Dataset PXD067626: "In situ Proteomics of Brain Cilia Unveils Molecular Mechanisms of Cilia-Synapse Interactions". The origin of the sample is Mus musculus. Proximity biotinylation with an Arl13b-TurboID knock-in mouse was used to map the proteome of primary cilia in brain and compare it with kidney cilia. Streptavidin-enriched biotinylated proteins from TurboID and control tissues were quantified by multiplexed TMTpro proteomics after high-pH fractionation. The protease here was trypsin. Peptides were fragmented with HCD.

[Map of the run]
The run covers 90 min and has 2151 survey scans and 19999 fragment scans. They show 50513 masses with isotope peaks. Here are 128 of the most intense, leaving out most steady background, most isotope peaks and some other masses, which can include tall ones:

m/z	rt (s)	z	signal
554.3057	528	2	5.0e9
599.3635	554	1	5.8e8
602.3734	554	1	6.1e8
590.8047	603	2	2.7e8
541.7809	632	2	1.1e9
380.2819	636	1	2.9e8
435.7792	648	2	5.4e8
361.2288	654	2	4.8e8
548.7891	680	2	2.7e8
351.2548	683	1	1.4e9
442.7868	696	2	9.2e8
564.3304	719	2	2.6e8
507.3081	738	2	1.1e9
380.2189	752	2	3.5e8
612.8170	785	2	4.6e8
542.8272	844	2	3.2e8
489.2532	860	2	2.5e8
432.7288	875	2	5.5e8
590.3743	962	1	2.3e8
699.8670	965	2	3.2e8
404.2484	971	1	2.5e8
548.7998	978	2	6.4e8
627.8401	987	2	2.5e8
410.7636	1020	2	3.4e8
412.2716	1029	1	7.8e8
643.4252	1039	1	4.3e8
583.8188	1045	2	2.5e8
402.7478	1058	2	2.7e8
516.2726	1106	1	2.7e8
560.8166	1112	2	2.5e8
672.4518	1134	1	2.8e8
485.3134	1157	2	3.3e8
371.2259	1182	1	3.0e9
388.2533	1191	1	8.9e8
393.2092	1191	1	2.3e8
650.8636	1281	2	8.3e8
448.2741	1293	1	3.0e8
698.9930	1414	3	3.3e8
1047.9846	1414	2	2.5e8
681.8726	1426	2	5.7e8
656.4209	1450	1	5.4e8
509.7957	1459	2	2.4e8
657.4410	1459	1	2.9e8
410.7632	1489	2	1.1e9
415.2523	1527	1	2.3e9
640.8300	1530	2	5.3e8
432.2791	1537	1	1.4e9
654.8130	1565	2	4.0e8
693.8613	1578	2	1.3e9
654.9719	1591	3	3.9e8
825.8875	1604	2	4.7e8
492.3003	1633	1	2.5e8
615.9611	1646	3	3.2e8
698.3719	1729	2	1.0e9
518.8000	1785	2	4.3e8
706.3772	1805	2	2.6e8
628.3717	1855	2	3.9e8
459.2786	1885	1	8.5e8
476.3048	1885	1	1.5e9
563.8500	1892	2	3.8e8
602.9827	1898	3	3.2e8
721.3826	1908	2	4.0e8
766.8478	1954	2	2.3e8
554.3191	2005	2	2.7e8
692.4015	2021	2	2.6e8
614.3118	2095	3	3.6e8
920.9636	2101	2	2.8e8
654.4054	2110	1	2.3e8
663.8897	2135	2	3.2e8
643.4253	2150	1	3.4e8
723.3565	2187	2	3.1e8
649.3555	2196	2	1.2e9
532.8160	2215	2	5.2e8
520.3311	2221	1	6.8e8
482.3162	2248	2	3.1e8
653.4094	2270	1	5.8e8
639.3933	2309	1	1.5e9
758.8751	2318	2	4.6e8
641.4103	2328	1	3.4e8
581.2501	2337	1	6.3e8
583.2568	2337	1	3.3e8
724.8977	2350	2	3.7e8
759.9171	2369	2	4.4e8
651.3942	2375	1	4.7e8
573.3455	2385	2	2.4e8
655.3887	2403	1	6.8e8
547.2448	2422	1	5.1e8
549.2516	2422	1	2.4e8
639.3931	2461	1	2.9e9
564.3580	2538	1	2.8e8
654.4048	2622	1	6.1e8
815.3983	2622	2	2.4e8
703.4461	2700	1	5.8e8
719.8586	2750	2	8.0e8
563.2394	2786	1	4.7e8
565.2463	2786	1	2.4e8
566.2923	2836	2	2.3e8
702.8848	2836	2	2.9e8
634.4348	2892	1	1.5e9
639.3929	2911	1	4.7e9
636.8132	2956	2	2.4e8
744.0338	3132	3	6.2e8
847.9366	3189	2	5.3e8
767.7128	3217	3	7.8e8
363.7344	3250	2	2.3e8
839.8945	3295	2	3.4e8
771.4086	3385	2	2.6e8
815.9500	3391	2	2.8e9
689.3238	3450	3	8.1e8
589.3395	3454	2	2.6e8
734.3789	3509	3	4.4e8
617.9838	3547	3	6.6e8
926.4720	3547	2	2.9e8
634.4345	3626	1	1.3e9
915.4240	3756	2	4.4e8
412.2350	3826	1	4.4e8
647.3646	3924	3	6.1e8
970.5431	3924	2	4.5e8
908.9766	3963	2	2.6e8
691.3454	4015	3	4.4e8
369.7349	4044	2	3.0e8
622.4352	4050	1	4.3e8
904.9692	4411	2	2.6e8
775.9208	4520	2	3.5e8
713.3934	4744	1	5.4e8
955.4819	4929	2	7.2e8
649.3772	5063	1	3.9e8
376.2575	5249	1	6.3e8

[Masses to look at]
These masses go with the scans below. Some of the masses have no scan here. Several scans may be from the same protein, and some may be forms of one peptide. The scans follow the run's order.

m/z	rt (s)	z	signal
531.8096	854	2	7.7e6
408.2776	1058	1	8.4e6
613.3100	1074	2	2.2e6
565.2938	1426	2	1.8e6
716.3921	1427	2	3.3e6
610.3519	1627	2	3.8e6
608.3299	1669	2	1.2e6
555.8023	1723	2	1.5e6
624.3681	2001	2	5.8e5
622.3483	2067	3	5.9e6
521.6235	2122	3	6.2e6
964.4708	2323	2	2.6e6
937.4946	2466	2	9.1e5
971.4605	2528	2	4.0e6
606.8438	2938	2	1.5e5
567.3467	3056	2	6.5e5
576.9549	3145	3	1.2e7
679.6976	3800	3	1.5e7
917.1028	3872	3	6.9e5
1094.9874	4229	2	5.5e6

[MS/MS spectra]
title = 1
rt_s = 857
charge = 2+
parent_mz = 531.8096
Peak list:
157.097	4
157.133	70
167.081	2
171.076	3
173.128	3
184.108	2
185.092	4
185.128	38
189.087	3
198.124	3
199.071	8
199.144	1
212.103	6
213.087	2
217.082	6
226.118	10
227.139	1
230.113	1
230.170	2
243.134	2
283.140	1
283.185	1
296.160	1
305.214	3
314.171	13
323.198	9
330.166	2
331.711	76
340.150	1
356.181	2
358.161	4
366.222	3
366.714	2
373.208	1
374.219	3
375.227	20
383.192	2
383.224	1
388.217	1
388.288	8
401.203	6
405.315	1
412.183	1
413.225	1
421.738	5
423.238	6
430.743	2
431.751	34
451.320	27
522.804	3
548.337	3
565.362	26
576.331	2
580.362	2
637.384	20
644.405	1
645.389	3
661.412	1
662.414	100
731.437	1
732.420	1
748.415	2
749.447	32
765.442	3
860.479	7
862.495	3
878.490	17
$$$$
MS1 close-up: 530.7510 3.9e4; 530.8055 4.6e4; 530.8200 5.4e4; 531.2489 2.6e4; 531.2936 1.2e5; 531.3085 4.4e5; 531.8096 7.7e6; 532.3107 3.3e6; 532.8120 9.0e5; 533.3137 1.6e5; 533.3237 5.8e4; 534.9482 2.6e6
Matches: {"AIESPNK[+304.2071]": "near certain, 99%"}
Protein: Receptor expression-enhancing protein 5 (Reep5, Q60870)
Peak labels:
662.414 y3
157.133 a2
185.128 b2
749.447 y4
451.320 y1
565.362 y2
375.227 y4^2
878.490 y5
314.171 b3
199.071 ES-18 internal
860.479 y5-18
401.203 b4
217.082 ES internal
212.103 PN internal
157.097 SP-28 internal
185.092 SP internal
305.214 intact tag
645.389 y3-17
522.804 precursor-18^2
548.337 y2-17
366.222 y4-18^2
189.087 ES-28 internal
430.743 y5-18^2
184.108 PN-28 internal
366.714 y4-17^2
243.134 IE internal
383.192 b4-18
330.166 IES internal
167.081 SP-18 internal
296.160 b3-18
644.405 y3-18
732.420 y4-17
731.437 y4-18
373.208 a4

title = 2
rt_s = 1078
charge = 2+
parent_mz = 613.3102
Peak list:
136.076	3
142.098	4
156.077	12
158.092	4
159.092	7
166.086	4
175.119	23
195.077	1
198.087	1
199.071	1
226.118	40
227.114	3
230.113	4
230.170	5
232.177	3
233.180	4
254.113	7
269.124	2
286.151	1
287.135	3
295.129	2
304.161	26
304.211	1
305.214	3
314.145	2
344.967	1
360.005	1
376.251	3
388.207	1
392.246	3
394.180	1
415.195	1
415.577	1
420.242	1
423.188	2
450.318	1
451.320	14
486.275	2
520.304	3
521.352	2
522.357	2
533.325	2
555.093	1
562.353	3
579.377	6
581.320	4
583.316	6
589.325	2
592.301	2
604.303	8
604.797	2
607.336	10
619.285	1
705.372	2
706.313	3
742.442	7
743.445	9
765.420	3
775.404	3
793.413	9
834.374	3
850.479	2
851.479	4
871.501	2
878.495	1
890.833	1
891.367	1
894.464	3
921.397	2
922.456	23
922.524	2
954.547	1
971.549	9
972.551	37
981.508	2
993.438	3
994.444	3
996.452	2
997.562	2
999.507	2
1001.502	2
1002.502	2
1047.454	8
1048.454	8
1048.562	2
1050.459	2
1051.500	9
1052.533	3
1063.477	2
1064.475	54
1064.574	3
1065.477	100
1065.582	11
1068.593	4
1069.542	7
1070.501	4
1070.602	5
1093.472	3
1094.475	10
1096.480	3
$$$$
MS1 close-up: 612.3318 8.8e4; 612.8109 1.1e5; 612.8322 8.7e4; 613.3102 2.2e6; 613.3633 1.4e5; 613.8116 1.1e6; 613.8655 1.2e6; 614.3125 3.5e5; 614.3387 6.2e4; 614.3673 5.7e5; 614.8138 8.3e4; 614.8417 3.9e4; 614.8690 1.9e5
Matches: {"[+304.2071]-SQSWEER": "near certain, 99%"}
Protein: GRB10-interacting GYF protein 2 (Gigyf2, Q6Y7W8)
Peak labels:
304.161 y2
922.456 b5
175.119 y1
607.336 b3
1051.500 b6
793.413 b4
604.303 precursor-18^2
159.092 W immonium
158.092 y1-17
520.304 b2
834.374 y6
765.420 a4
706.313 y5
894.464 a5
305.214 intact tag
392.246 b1
287.135 y2-17
775.404 b4-18
589.325 b3-18
604.797 precursor-17^2
619.285 y4
415.195 y3-18
286.151 y2-18

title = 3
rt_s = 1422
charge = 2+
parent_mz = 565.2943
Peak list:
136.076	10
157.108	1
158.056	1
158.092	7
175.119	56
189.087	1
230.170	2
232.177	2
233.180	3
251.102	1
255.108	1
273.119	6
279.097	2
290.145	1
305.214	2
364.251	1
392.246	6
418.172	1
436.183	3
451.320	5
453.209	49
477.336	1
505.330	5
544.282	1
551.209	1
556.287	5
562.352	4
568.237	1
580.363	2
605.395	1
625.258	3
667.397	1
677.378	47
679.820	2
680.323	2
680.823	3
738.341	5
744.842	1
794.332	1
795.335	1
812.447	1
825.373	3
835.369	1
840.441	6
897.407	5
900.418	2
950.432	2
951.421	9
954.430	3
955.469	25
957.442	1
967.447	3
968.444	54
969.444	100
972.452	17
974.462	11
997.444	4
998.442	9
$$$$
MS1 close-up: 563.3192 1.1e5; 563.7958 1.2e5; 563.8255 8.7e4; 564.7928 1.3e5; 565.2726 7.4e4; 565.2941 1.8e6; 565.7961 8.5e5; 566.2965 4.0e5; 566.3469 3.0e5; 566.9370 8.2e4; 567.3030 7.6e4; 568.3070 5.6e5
Matches: {"[+304.2071]-SIGDYDR": "near certain, 99%"}
Protein: Superkiller complex protein 3 (Skic3, F8VPK0)
Peak labels:
175.119 y1
453.209 y3
677.378 b4
955.469 b6
136.076 Y immonium
158.092 y1-17
392.246 b1
840.441 b5
273.119 y2-17
556.287 precursor-18^2
738.341 y6
505.330 b2
562.352 b3
436.183 y3-17
625.258 y5
279.097 DY internal
305.214 intact tag
477.336 a2
290.145 y2
251.102 DY-28 internal
551.209 y4-17
157.108 y1-18
568.237 y4
364.251 a1
812.447 a5

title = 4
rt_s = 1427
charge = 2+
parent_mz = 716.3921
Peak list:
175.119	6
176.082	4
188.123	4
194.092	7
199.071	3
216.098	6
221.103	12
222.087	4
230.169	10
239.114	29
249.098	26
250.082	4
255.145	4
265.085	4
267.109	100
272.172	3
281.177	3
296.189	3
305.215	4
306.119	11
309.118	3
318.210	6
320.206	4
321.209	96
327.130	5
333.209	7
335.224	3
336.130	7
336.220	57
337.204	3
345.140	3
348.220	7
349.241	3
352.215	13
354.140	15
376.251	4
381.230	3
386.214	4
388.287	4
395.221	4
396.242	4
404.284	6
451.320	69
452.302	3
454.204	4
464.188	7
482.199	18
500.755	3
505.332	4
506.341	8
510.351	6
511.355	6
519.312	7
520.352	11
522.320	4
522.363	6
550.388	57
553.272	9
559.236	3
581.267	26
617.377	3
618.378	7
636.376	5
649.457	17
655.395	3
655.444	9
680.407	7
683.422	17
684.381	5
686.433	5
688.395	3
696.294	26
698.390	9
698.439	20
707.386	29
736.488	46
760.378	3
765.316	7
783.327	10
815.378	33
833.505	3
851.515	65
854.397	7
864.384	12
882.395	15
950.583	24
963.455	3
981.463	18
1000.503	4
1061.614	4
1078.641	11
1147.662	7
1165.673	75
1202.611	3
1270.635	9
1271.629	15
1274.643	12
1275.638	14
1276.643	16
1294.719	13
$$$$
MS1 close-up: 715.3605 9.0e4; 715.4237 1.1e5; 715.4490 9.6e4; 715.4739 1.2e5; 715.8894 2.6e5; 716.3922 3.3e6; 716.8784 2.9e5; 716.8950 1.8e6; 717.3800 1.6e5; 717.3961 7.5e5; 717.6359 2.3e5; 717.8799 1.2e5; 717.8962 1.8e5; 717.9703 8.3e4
Matches: {"HESQVDSVVK[+304.2071]": "near certain, 99%"}
Protein: Receptor expression-enhancing protein 5 (Reep5, Q60870)
Peak labels:
267.109 b2
1165.673 y8
451.320 y1
851.515 y5
550.388 y2
736.488 y4
239.114 a2
707.386 precursor-18^2
696.294 b6
249.098 b2-18
581.267 b5
950.583 y6
482.199 b4
981.463 b9
649.457 y3
882.395 b8
354.140 b3
1294.719 y9
864.384 b8-18
1078.641 y7
783.327 b7
553.272 a5
765.316 b7-18
464.188 b4-18
854.397 a8
1147.662 y8-18
336.130 b3-18
216.098 SQ internal
327.130 ESQ-18 internal
1061.614 y7-17
454.204 a4
305.215 intact tag
345.140 ESQ internal
963.455 b9-18
833.505 y5-18

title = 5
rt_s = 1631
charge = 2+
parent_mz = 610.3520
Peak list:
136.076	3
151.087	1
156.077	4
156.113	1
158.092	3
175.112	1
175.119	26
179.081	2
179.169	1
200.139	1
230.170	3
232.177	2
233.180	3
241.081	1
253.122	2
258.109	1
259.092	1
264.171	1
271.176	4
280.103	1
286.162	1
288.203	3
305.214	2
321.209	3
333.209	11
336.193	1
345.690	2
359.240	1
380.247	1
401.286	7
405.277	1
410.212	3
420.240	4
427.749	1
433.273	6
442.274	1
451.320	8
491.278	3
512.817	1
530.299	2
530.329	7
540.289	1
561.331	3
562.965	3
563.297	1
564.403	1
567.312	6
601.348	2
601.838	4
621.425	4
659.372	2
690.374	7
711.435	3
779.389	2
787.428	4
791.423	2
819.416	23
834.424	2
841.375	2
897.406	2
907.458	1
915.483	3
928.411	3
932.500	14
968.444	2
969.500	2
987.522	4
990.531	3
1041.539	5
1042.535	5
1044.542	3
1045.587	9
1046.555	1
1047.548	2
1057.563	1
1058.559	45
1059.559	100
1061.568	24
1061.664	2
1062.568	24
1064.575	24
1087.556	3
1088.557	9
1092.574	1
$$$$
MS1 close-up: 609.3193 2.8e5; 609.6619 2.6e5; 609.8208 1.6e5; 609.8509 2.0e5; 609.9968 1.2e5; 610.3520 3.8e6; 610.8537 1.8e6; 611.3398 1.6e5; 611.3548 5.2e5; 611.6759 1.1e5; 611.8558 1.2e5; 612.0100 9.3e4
Matches: {"[+304.2071]-QQEEILR": "near certain, 99%"}
Protein: GRB10-interacting GYF protein 2 (Gigyf2, Q6Y7W8) (or a close relative)
Peak labels:
175.119 y1
819.416 b4
932.500 b5
1045.587 b6
530.329 y4
690.374 b3
401.286 y3
433.273 b1
271.176 y2-17
601.838 precursor-17^2
787.428 y6
158.092 y1-17
561.331 b2
288.203 y2
305.214 intact tag
659.372 y5
601.348 precursor-18^2
791.423 a4
405.277 a1

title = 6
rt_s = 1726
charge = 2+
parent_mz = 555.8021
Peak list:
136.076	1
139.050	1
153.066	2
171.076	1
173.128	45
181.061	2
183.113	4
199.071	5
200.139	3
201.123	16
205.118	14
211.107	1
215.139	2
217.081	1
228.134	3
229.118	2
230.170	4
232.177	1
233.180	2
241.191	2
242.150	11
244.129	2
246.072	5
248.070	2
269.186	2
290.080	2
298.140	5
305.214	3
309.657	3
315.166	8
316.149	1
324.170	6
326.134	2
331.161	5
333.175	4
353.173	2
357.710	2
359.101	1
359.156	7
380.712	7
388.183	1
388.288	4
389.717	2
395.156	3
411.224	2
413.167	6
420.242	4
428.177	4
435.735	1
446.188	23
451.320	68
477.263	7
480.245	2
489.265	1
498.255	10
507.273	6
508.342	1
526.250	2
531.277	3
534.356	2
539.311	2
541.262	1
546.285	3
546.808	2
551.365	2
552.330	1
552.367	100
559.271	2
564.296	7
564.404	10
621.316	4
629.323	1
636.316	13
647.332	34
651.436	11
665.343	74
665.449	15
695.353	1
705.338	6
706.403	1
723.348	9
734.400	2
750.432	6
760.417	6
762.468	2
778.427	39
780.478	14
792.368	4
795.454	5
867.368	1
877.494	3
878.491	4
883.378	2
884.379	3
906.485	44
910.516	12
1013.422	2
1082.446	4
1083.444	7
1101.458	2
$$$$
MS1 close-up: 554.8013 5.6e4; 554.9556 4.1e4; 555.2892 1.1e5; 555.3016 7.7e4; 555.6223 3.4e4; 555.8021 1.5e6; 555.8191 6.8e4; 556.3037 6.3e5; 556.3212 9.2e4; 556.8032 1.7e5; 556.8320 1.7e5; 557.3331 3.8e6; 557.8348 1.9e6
Matches: {"[+304.2071]-GDSTLQVS": "very likely, 95%"}
Protein: Protein LYRIC (Mtdh, Q80WJ7)
Peak labels:
665.343 b4
906.485 b6
778.427 b5
647.332 b4-18
205.118 y2
315.166 y3-18
477.263 b2
564.296 b3
750.432 a5
760.417 b5-18
878.491 a6
333.175 y3
305.214 intact tag
546.285 b3-18
316.149 y3-17

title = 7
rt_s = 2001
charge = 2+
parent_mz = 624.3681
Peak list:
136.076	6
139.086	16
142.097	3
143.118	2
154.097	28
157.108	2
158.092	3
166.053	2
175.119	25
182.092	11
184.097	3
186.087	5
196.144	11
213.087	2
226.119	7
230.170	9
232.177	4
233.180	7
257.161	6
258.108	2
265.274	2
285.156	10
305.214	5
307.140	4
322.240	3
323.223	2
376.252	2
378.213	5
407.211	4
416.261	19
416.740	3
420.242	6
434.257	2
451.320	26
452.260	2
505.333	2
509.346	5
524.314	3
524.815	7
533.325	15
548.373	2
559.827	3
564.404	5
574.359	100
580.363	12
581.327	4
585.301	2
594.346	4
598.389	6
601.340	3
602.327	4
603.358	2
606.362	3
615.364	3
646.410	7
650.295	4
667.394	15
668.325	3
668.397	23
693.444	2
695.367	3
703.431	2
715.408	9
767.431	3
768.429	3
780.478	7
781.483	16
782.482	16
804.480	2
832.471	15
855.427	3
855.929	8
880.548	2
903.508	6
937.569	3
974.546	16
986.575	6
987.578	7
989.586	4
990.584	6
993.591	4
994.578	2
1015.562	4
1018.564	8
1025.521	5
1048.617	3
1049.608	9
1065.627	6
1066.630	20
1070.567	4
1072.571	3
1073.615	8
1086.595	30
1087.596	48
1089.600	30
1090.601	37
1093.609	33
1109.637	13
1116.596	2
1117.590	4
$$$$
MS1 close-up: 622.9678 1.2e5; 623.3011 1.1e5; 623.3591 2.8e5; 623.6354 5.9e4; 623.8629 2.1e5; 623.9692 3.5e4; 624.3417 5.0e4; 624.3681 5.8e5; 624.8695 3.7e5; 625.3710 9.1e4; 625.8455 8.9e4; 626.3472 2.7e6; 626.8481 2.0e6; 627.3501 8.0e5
Matches: {"[+304.2071]-DILEGIQR": "long shot, 35%"}
Protein: Transcriptional protein SWT1 (Swt1, Q9DBQ9), if the peptide is right
Peak labels:
175.119 y1
416.261 y3
832.471 b5
533.325 b2
715.408 y6
1073.615 b7
646.410 b3
420.242 b1
305.214 intact tag
602.327 y5
615.364 precursor-18^2
158.092 y1-17
585.301 y5-17
804.480 a5
157.108 y1-18
505.333 a2

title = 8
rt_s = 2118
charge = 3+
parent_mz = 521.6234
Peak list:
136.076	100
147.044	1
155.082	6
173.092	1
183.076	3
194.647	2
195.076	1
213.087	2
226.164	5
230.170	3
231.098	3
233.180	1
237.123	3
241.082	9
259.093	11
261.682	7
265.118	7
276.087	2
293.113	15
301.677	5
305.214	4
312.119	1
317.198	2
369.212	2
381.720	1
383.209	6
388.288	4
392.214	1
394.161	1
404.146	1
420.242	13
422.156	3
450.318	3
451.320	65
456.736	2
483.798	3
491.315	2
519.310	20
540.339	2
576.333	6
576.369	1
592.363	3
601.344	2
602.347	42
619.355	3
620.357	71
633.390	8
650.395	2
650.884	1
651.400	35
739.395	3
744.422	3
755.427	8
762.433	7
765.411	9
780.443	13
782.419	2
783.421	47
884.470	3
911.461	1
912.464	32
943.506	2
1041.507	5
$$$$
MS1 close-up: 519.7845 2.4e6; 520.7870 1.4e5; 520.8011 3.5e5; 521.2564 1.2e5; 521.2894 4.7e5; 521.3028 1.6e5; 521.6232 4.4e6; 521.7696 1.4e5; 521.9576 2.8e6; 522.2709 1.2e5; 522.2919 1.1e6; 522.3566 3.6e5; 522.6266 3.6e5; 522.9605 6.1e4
Matches: {"[+304.2071]-DVTYEEAK[+304.2071]": "near certain, 99%"}
Protein: Ras-related protein Rab-14 (Rab14, Q91V41)
Peak labels:
136.076 Y immonium
620.357 b3
451.320 y1
783.421 b4
602.347 b3-18
651.400 y3
912.464 b5
519.310 b2
293.113 YE internal
780.443 y4
420.242 b1
259.093 EE internal
765.411 b4-18
241.082 EE-18 internal
755.427 a4
633.390 y3-18
265.118 TY internal
261.682 y2^2
762.433 y4-18
226.164 y1^2
1041.507 b6
305.214 intact tag
237.123 TY-28 internal
422.156 YEE internal
884.470 a5
231.098 EE-28 internal
592.363 a3
317.198 y3-18^2
491.315 a2
943.506 y5
394.161 TYE internal
381.720 y4-18^2
404.146 YEE-18 internal

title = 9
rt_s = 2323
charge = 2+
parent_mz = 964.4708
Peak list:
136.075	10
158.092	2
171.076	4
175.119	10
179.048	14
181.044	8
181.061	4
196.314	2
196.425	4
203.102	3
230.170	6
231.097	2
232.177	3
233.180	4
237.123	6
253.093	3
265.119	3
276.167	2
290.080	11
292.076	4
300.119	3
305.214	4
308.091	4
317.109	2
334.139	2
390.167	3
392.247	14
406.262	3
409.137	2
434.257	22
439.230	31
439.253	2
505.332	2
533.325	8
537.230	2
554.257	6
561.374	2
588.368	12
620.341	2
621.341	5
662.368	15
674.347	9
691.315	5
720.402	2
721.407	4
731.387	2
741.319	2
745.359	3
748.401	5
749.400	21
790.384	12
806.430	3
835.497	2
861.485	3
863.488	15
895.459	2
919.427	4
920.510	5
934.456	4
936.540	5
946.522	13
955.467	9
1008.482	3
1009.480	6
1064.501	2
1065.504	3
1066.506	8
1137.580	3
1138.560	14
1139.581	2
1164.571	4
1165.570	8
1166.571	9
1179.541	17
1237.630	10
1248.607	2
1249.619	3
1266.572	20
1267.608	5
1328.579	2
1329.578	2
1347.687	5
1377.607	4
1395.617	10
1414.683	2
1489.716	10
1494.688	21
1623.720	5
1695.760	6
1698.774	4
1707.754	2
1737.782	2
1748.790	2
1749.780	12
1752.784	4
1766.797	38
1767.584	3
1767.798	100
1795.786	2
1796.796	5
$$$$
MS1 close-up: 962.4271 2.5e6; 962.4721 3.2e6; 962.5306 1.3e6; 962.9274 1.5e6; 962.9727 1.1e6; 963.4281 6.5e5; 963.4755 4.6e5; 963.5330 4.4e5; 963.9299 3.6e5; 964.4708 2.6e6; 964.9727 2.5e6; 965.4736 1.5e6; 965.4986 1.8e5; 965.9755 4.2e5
Matches: {"[+304.2071]-EVESPYEVHDYTR": "near certain, 99%"}
Protein: GRB10-interacting GYF protein 2 (Gigyf2, Q6Y7W8)
Peak labels:
439.230 y3
434.257 b1
1494.688 y12
749.400 b4
1266.572 y10
1179.541 y9
662.368 b3
1138.560 b7
790.384 y6
175.119 y1
136.075 Y immonium
1395.617 y11
1237.630 b8
1489.716 b10
955.467 precursor-18^2
533.325 b2
554.257 y4
691.315 y5
305.214 intact tag
721.407 a4
919.427 y7
1377.607 y11-18
390.167 PYE internal
745.359 b10^2
406.262 a1
731.387 b4-18
537.230 y4-17
741.319 PYEVHD internal
158.092 y1-17
505.332 a2
276.167 y2

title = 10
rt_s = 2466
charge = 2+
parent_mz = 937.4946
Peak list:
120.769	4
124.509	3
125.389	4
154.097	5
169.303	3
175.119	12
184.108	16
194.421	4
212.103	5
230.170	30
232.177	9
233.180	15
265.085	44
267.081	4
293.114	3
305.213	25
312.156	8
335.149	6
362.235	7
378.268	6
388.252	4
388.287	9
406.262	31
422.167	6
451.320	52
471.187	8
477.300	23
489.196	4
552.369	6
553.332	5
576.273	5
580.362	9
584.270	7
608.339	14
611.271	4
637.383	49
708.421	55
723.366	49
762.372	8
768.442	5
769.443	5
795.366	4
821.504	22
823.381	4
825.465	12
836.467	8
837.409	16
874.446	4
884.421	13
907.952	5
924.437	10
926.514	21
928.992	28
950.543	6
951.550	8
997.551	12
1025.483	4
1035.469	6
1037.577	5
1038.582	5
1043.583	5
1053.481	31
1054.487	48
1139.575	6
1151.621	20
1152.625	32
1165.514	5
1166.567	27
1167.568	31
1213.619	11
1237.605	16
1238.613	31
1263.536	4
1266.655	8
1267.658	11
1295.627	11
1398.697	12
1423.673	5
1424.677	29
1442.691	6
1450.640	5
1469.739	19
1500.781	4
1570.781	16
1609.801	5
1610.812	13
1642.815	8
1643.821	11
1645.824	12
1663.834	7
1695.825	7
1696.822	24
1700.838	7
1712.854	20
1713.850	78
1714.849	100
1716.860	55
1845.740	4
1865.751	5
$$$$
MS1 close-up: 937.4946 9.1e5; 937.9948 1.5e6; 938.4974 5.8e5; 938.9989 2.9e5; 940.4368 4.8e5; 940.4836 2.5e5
Matches: {"[+304.2071]-TAMDNSEIAGEK[+304.2071]": "near certain, 99%"}
Protein: MICOS complex subunit Mic60 (Immt, Q8CAQ8)
Peak labels:
708.421 y4
451.320 y1
637.383 y3
723.366 b4
406.262 b1
1167.568 b8 iso1
1053.481 b7
1166.567 b8
305.213 intact tag
477.300 b2
821.504 y5
1151.621 y8
1237.605 b9
837.409 b5
608.339 b3
1267.658 y9 iso1
924.437 b6
580.362 y2
1266.655 y9
1035.469 b7-18
378.268 a1
950.543 y6
1423.673 b11
1038.582 y7 iso1
1037.577 y7
1025.483 a7

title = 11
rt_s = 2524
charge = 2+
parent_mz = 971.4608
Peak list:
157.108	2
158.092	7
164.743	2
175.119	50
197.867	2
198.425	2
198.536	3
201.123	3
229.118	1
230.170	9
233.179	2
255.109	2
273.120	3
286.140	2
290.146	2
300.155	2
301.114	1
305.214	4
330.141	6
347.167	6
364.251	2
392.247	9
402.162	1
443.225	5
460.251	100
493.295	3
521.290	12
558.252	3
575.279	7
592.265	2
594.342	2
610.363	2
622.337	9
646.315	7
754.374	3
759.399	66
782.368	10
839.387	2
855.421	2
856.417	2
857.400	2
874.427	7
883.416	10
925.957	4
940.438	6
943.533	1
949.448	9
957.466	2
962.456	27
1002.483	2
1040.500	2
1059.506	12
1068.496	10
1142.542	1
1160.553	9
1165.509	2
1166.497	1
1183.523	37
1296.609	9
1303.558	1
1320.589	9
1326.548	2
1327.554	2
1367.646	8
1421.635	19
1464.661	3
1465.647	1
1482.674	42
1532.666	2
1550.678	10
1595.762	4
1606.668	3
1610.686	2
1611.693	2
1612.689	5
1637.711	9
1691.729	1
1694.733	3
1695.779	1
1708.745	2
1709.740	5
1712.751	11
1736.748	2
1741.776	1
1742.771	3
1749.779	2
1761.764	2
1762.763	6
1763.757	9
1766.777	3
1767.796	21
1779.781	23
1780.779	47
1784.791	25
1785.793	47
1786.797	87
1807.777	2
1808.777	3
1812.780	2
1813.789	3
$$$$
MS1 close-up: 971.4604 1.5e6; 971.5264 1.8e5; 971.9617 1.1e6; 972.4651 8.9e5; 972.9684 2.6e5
Matches: {"[+304.2071]-SETC[+57.0215]TGQDLADLGDR": "near certain, 99%"}
Protein: Testican-2 (Spock2, Q9ER58)
Peak labels:
460.251 y4
759.399 y7
175.119 y1
1482.674 b11
1183.523 b8
962.456 precursor-18^2
1767.796 b14
1421.635 y13
521.290 b2
1059.506 y10
883.416 b5
782.368 b4
1550.678 y14
1068.496 b7
1296.609 b9
1160.553 y11
622.337 b3
392.247 b1
1320.589 y12
1367.646 b10
874.427 y8
575.279 y5
646.315 y6
158.092 y1-17
347.167 y3
330.141 y3-17
940.438 b6
443.225 y4-17
305.214 intact tag
1595.762 b12
558.252 y5-17
754.374 a4
273.120 y2-17
493.295 a2
201.123 DL-28 internal
1464.661 b11-18
856.417 y8-18
1002.483 y9
855.421 a5
1532.666 y14-18
857.400 y8-17
290.146 y2
1165.509 b8-18
157.108 y1-18
364.251 a1
300.155 DLA internal
286.140 DLG internal
1040.500 a7
1749.779 b14-18
594.342 a3
1465.647 b11-17
1166.497 b8-17
1142.542 y11-18
1303.558 y12-17
229.118 DL internal
402.162 TGQD internal
301.114 GQD internal

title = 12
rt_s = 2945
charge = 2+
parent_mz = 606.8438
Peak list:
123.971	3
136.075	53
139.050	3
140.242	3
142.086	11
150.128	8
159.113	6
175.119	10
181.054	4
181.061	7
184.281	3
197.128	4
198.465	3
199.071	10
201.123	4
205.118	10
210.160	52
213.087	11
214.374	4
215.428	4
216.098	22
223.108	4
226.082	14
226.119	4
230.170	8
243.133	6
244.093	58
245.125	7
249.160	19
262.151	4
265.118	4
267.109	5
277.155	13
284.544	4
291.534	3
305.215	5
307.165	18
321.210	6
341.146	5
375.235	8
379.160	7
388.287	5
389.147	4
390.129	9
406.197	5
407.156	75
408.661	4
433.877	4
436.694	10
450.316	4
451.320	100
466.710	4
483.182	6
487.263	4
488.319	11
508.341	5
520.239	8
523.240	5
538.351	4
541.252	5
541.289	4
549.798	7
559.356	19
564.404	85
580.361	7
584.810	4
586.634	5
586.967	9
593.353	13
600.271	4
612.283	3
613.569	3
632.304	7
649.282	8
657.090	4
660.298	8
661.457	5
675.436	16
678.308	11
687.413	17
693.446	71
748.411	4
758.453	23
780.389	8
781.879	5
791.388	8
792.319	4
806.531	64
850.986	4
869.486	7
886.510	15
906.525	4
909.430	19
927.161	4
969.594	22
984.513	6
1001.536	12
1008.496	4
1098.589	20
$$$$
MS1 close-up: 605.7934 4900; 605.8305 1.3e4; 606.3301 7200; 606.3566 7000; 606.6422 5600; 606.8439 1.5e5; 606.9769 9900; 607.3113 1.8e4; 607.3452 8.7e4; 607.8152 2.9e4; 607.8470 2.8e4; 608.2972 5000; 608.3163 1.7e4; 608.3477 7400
Matches: {"NEYLELK[+304.2071]": "very likely, 95%"}
Protein: SLIT and NTRK-like protein 5 (Slitrk5, Q810B7)
Peak labels:
451.320 y1
564.404 y2
407.156 b3
693.446 y3
806.531 y4
244.093 b2
136.075 Y immonium
216.098 a2
969.594 y5
249.160 YL-28 internal
675.436 y3-18
226.082 b2-18
277.155 YL internal
390.129 b3-17
649.282 b5
520.239 b4
379.160 a3
243.133 LE internal
406.197 EYL internal
305.215 intact tag
389.147 b3-18

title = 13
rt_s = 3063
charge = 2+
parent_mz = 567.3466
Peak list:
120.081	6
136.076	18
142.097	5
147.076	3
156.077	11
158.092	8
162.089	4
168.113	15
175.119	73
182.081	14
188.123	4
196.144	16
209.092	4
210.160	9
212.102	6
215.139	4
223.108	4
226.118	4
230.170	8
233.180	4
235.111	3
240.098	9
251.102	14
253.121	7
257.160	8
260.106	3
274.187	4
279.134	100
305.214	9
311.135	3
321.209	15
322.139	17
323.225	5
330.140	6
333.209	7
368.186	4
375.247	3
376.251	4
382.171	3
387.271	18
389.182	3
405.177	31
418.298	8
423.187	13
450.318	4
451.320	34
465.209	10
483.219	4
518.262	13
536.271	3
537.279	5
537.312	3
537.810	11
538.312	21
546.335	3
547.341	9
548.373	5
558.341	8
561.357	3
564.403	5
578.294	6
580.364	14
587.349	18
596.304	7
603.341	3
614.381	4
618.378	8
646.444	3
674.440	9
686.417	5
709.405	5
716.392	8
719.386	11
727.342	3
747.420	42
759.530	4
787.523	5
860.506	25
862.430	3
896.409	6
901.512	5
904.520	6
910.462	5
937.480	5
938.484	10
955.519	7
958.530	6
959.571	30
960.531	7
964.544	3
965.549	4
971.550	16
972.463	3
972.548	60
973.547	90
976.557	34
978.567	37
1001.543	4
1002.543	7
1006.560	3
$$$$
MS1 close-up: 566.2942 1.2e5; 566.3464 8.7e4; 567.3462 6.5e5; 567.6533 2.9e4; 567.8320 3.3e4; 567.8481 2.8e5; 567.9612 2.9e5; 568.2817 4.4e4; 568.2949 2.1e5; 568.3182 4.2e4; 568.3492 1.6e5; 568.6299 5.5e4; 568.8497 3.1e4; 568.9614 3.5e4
Matches: {"[+304.2071]-LEAEIVR": "near certain, 98%"}
Protein: Sphingosine-1-phosphate lyase 1 (Sgpl1, Q8R0X7)
Peak labels:
175.119 y1
747.420 b4
959.571 b6
860.506 b5
387.271 y3
587.349 y5
305.214 intact tag
547.341 b2
716.392 y6
257.160 y2-17
158.092 y1-17
618.378 b3
558.341 precursor-18^2
418.298 b1
274.187 y2

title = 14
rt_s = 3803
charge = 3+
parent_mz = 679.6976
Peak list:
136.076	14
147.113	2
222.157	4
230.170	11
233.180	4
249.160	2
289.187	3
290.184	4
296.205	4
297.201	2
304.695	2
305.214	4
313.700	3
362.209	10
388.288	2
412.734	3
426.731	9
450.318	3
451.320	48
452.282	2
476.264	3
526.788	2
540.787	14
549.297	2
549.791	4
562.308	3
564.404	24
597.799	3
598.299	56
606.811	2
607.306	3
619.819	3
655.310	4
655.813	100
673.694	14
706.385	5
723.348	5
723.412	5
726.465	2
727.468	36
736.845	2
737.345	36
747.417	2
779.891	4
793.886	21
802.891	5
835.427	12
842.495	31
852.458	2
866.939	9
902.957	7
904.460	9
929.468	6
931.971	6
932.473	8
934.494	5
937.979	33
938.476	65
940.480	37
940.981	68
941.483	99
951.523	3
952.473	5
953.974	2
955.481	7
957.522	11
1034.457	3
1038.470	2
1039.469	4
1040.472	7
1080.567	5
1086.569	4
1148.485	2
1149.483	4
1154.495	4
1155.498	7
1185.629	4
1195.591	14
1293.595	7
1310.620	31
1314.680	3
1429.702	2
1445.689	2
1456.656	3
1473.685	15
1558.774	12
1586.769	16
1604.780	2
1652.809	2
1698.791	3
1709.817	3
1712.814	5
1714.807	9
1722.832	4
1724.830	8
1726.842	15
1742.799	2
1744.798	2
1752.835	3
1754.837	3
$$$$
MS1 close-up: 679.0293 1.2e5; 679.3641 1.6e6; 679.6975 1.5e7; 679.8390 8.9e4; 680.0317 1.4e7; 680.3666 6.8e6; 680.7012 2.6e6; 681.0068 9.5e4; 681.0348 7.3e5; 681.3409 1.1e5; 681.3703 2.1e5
Matches: {"[+304.2071]-FRDEVEDDYIK[+304.2071]": "near certain, 99%"}
Protein: Testican-2 (Spock2, Q9ER58)
Peak labels:
655.813 b8^2
598.299 b7^2
451.320 y1
727.468 y3
737.345 b9^2
842.495 y4
1310.620 b8
564.404 y2
793.886 b10^2
1586.769 b10
1473.685 b9
1195.591 b7
673.694 precursor-18^3
540.787 b6^2
136.076 Y immonium
835.427 b4-17
1558.774 a10
957.522 y5
362.209 b3^2
426.731 b4^2
1293.595 b8-17
723.412 b3
934.494 b5-17
706.385 b3-17
1080.567 b6
1185.629 y7
1086.569 y6
305.214 intact tag
476.264 b5^2
1314.680 y8
951.523 b5
1456.656 b9-17
1445.689 a9
304.695 b2^2
852.458 b4
1429.702 y9
452.282 b1

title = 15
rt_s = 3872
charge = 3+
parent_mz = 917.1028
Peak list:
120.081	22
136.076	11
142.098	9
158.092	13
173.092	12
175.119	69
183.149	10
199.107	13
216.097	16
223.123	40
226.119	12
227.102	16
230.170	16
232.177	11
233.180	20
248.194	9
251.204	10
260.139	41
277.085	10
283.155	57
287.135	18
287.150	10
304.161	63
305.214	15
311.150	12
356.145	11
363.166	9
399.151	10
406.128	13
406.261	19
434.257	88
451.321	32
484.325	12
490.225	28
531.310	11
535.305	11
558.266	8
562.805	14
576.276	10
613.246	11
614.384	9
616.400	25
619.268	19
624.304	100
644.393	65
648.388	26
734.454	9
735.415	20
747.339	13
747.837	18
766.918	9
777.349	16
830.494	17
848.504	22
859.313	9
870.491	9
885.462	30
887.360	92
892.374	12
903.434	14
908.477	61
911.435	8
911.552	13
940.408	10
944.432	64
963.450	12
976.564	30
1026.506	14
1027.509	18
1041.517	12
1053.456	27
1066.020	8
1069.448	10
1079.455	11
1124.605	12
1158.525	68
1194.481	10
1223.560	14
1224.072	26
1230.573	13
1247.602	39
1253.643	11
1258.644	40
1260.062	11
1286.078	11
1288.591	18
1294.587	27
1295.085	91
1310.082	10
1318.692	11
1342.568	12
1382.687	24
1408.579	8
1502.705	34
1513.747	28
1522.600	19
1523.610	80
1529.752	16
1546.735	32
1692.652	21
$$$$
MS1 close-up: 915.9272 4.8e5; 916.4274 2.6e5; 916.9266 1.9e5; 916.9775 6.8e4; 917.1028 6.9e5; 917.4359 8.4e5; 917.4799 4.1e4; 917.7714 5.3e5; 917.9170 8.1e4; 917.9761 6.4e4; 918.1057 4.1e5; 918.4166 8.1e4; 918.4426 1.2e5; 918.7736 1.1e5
Matches: {"[+304.2071]-EPIPEEQEMDFRPVEEGEER": "near certain, 99%"}
Protein: GRB10-interacting GYF protein 2 (Gigyf2, Q6Y7W8)
Peak labels:
624.304 y10^2
434.257 b1
175.119 y1
1158.525 y19^2
644.393 b3
944.432 y8
304.161 y2
1247.602 y10
1502.705 b10
490.225 y4
1053.456 y17^2
616.400 a3
120.081 F immonium
619.268 y5
406.261 a1
287.135 y2-17
747.837 y12^2 iso1
305.214 intact tag
903.434 b12^2
158.092 y1-17
747.339 y12^2
1230.573 y10-17
613.246 PEEQE internal
356.145 PEE internal
531.310 b2
940.408 y15^2
870.491 b5
911.435 precursor-17^3
1066.020 b15^2

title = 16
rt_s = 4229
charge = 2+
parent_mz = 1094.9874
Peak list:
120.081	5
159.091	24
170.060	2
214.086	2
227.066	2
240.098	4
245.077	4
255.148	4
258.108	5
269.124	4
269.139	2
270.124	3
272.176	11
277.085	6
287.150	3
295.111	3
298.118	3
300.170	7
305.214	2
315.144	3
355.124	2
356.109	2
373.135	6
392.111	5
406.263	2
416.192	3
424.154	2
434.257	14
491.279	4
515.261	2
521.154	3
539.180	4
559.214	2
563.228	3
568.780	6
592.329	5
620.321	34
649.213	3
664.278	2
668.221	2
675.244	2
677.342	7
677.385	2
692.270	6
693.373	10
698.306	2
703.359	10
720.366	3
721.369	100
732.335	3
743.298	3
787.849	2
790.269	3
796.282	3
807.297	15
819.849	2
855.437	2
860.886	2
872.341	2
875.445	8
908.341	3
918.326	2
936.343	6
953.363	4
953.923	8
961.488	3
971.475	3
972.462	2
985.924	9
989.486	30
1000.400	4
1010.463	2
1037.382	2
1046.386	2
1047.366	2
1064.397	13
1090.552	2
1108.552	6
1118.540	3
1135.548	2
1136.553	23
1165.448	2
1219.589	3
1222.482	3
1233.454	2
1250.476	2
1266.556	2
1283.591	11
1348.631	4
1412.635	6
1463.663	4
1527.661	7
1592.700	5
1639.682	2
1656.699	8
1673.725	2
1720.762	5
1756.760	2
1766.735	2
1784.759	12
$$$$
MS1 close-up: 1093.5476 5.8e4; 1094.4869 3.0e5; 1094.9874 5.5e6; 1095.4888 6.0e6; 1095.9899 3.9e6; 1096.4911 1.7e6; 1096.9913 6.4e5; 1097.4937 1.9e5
Matches: {"[+304.2071]-EGETPGNFM[+15.9949]EDEQWLS": "near certain, 99%"}
Protein: Testican-2 (Spock2, Q9ER58)
Peak labels:
721.369 b4
620.321 b3
989.486 b7
159.091 W immonium
1136.553 b8
434.257 b1
1784.759 b13
272.176 WL-28 internal
1283.591 b9
703.359 b4-18
693.373 a4
1656.699 b12
875.445 b6
300.170 WL internal
1527.661 b11
373.135 DEQ internal
1412.635 b10
692.270 PGNFM[+15.9949]E internal
277.085 M[+15.9949]E internal
1720.762 b13-64
392.111 M[+15.9949]ED internal
120.081 F immonium
592.329 a3
258.108 EQ internal
1592.700 b12-64
269.124 PGN internal
1463.663 b11-64
245.077 ED internal
240.098 EQ-18 internal
539.180 FM[+15.9949]ED internal
491.279 b2
1348.631 b10-64
1219.589 b9-64
563.228 PGNFM[+15.9949] internal
521.154 M[+15.9949]EDE internal
295.111 FM[+15.9949] internal
971.475 b7-18
416.192 PGNF internal
287.150 QW-28 internal
1118.540 b8-18
961.488 a7
315.144 QW internal
972.462 b7-17
559.214 DEQW internal
424.154 FM[+15.9949]E internal
355.124 DEQ-18 internal
515.261 y4-18
305.214 intact tag
227.066 ED-18 internal
1639.682 b12-17
1266.556 b9-17
406.263 a1
1766.735 b13-18
1756.760 a13

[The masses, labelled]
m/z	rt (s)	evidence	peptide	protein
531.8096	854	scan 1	AIESPNK[+304.2071]	Reep5
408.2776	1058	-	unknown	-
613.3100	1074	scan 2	[+304.2071]-SQSWEER	Gigyf2
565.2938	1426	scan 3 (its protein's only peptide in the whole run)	[+304.2071]-SIGDYDR	Skic3 (rests on one peptide)
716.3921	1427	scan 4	HESQVDSVVK[+304.2071]	Reep5
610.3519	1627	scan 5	[+304.2071]-QQEEILR	Gigyf2 (or a close relative)
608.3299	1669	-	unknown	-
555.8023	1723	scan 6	[+304.2071]-GDSTLQVS	Mtdh
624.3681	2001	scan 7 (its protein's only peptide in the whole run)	[+304.2071]-DILEGIQR (only a guess)	Swt1, if the peptide is right (rests on one peptide)
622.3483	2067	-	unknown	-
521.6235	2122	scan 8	[+304.2071]-DVTYEEAK[+304.2071]	Rab14
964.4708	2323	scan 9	[+304.2071]-EVESPYEVHDYTR	Gigyf2
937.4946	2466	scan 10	[+304.2071]-TAMDNSEIAGEK[+304.2071]	Immt
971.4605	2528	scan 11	[+304.2071]-SETC[+57.0215]TGQDLADLGDR	Spock2
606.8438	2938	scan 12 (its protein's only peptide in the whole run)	NEYLELK[+304.2071]	Slitrk5 (rests on one peptide)
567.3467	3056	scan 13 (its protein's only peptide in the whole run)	[+304.2071]-LEAEIVR	Sgpl1 (rests on one peptide)
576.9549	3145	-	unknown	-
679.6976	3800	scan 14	[+304.2071]-FRDEVEDDYIK[+304.2071]	Spock2
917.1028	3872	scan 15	[+304.2071]-EPIPEEQEMDFRPVEEGEER	Gigyf2
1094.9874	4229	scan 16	[+304.2071]-EGETPGNFM[+15.9949]EDEQWLS	Spock2

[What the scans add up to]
- Scans 1 and 4: 2 peptides of Receptor expression-enhancing protein 5 (Reep5, Q60870). These scans cover residues 70-76 and 144-153 of its 185 residues.
- Scans 2, 5, 9 and 15: 4 peptides of GRB10-interacting GYF protein 2 (Gigyf2, Q6Y7W8). These scans cover residues 159-165, 316-335, 765-771 and 1169-1181 of its 1291 residues. 1 of the peptides could also come from a close relative.
- Scans 11, 14 and 16: 3 peptides of Testican-2 (Spock2, Q9ER58). These scans cover residues 31-46, 61-71 and 196-210 of its 423 residues.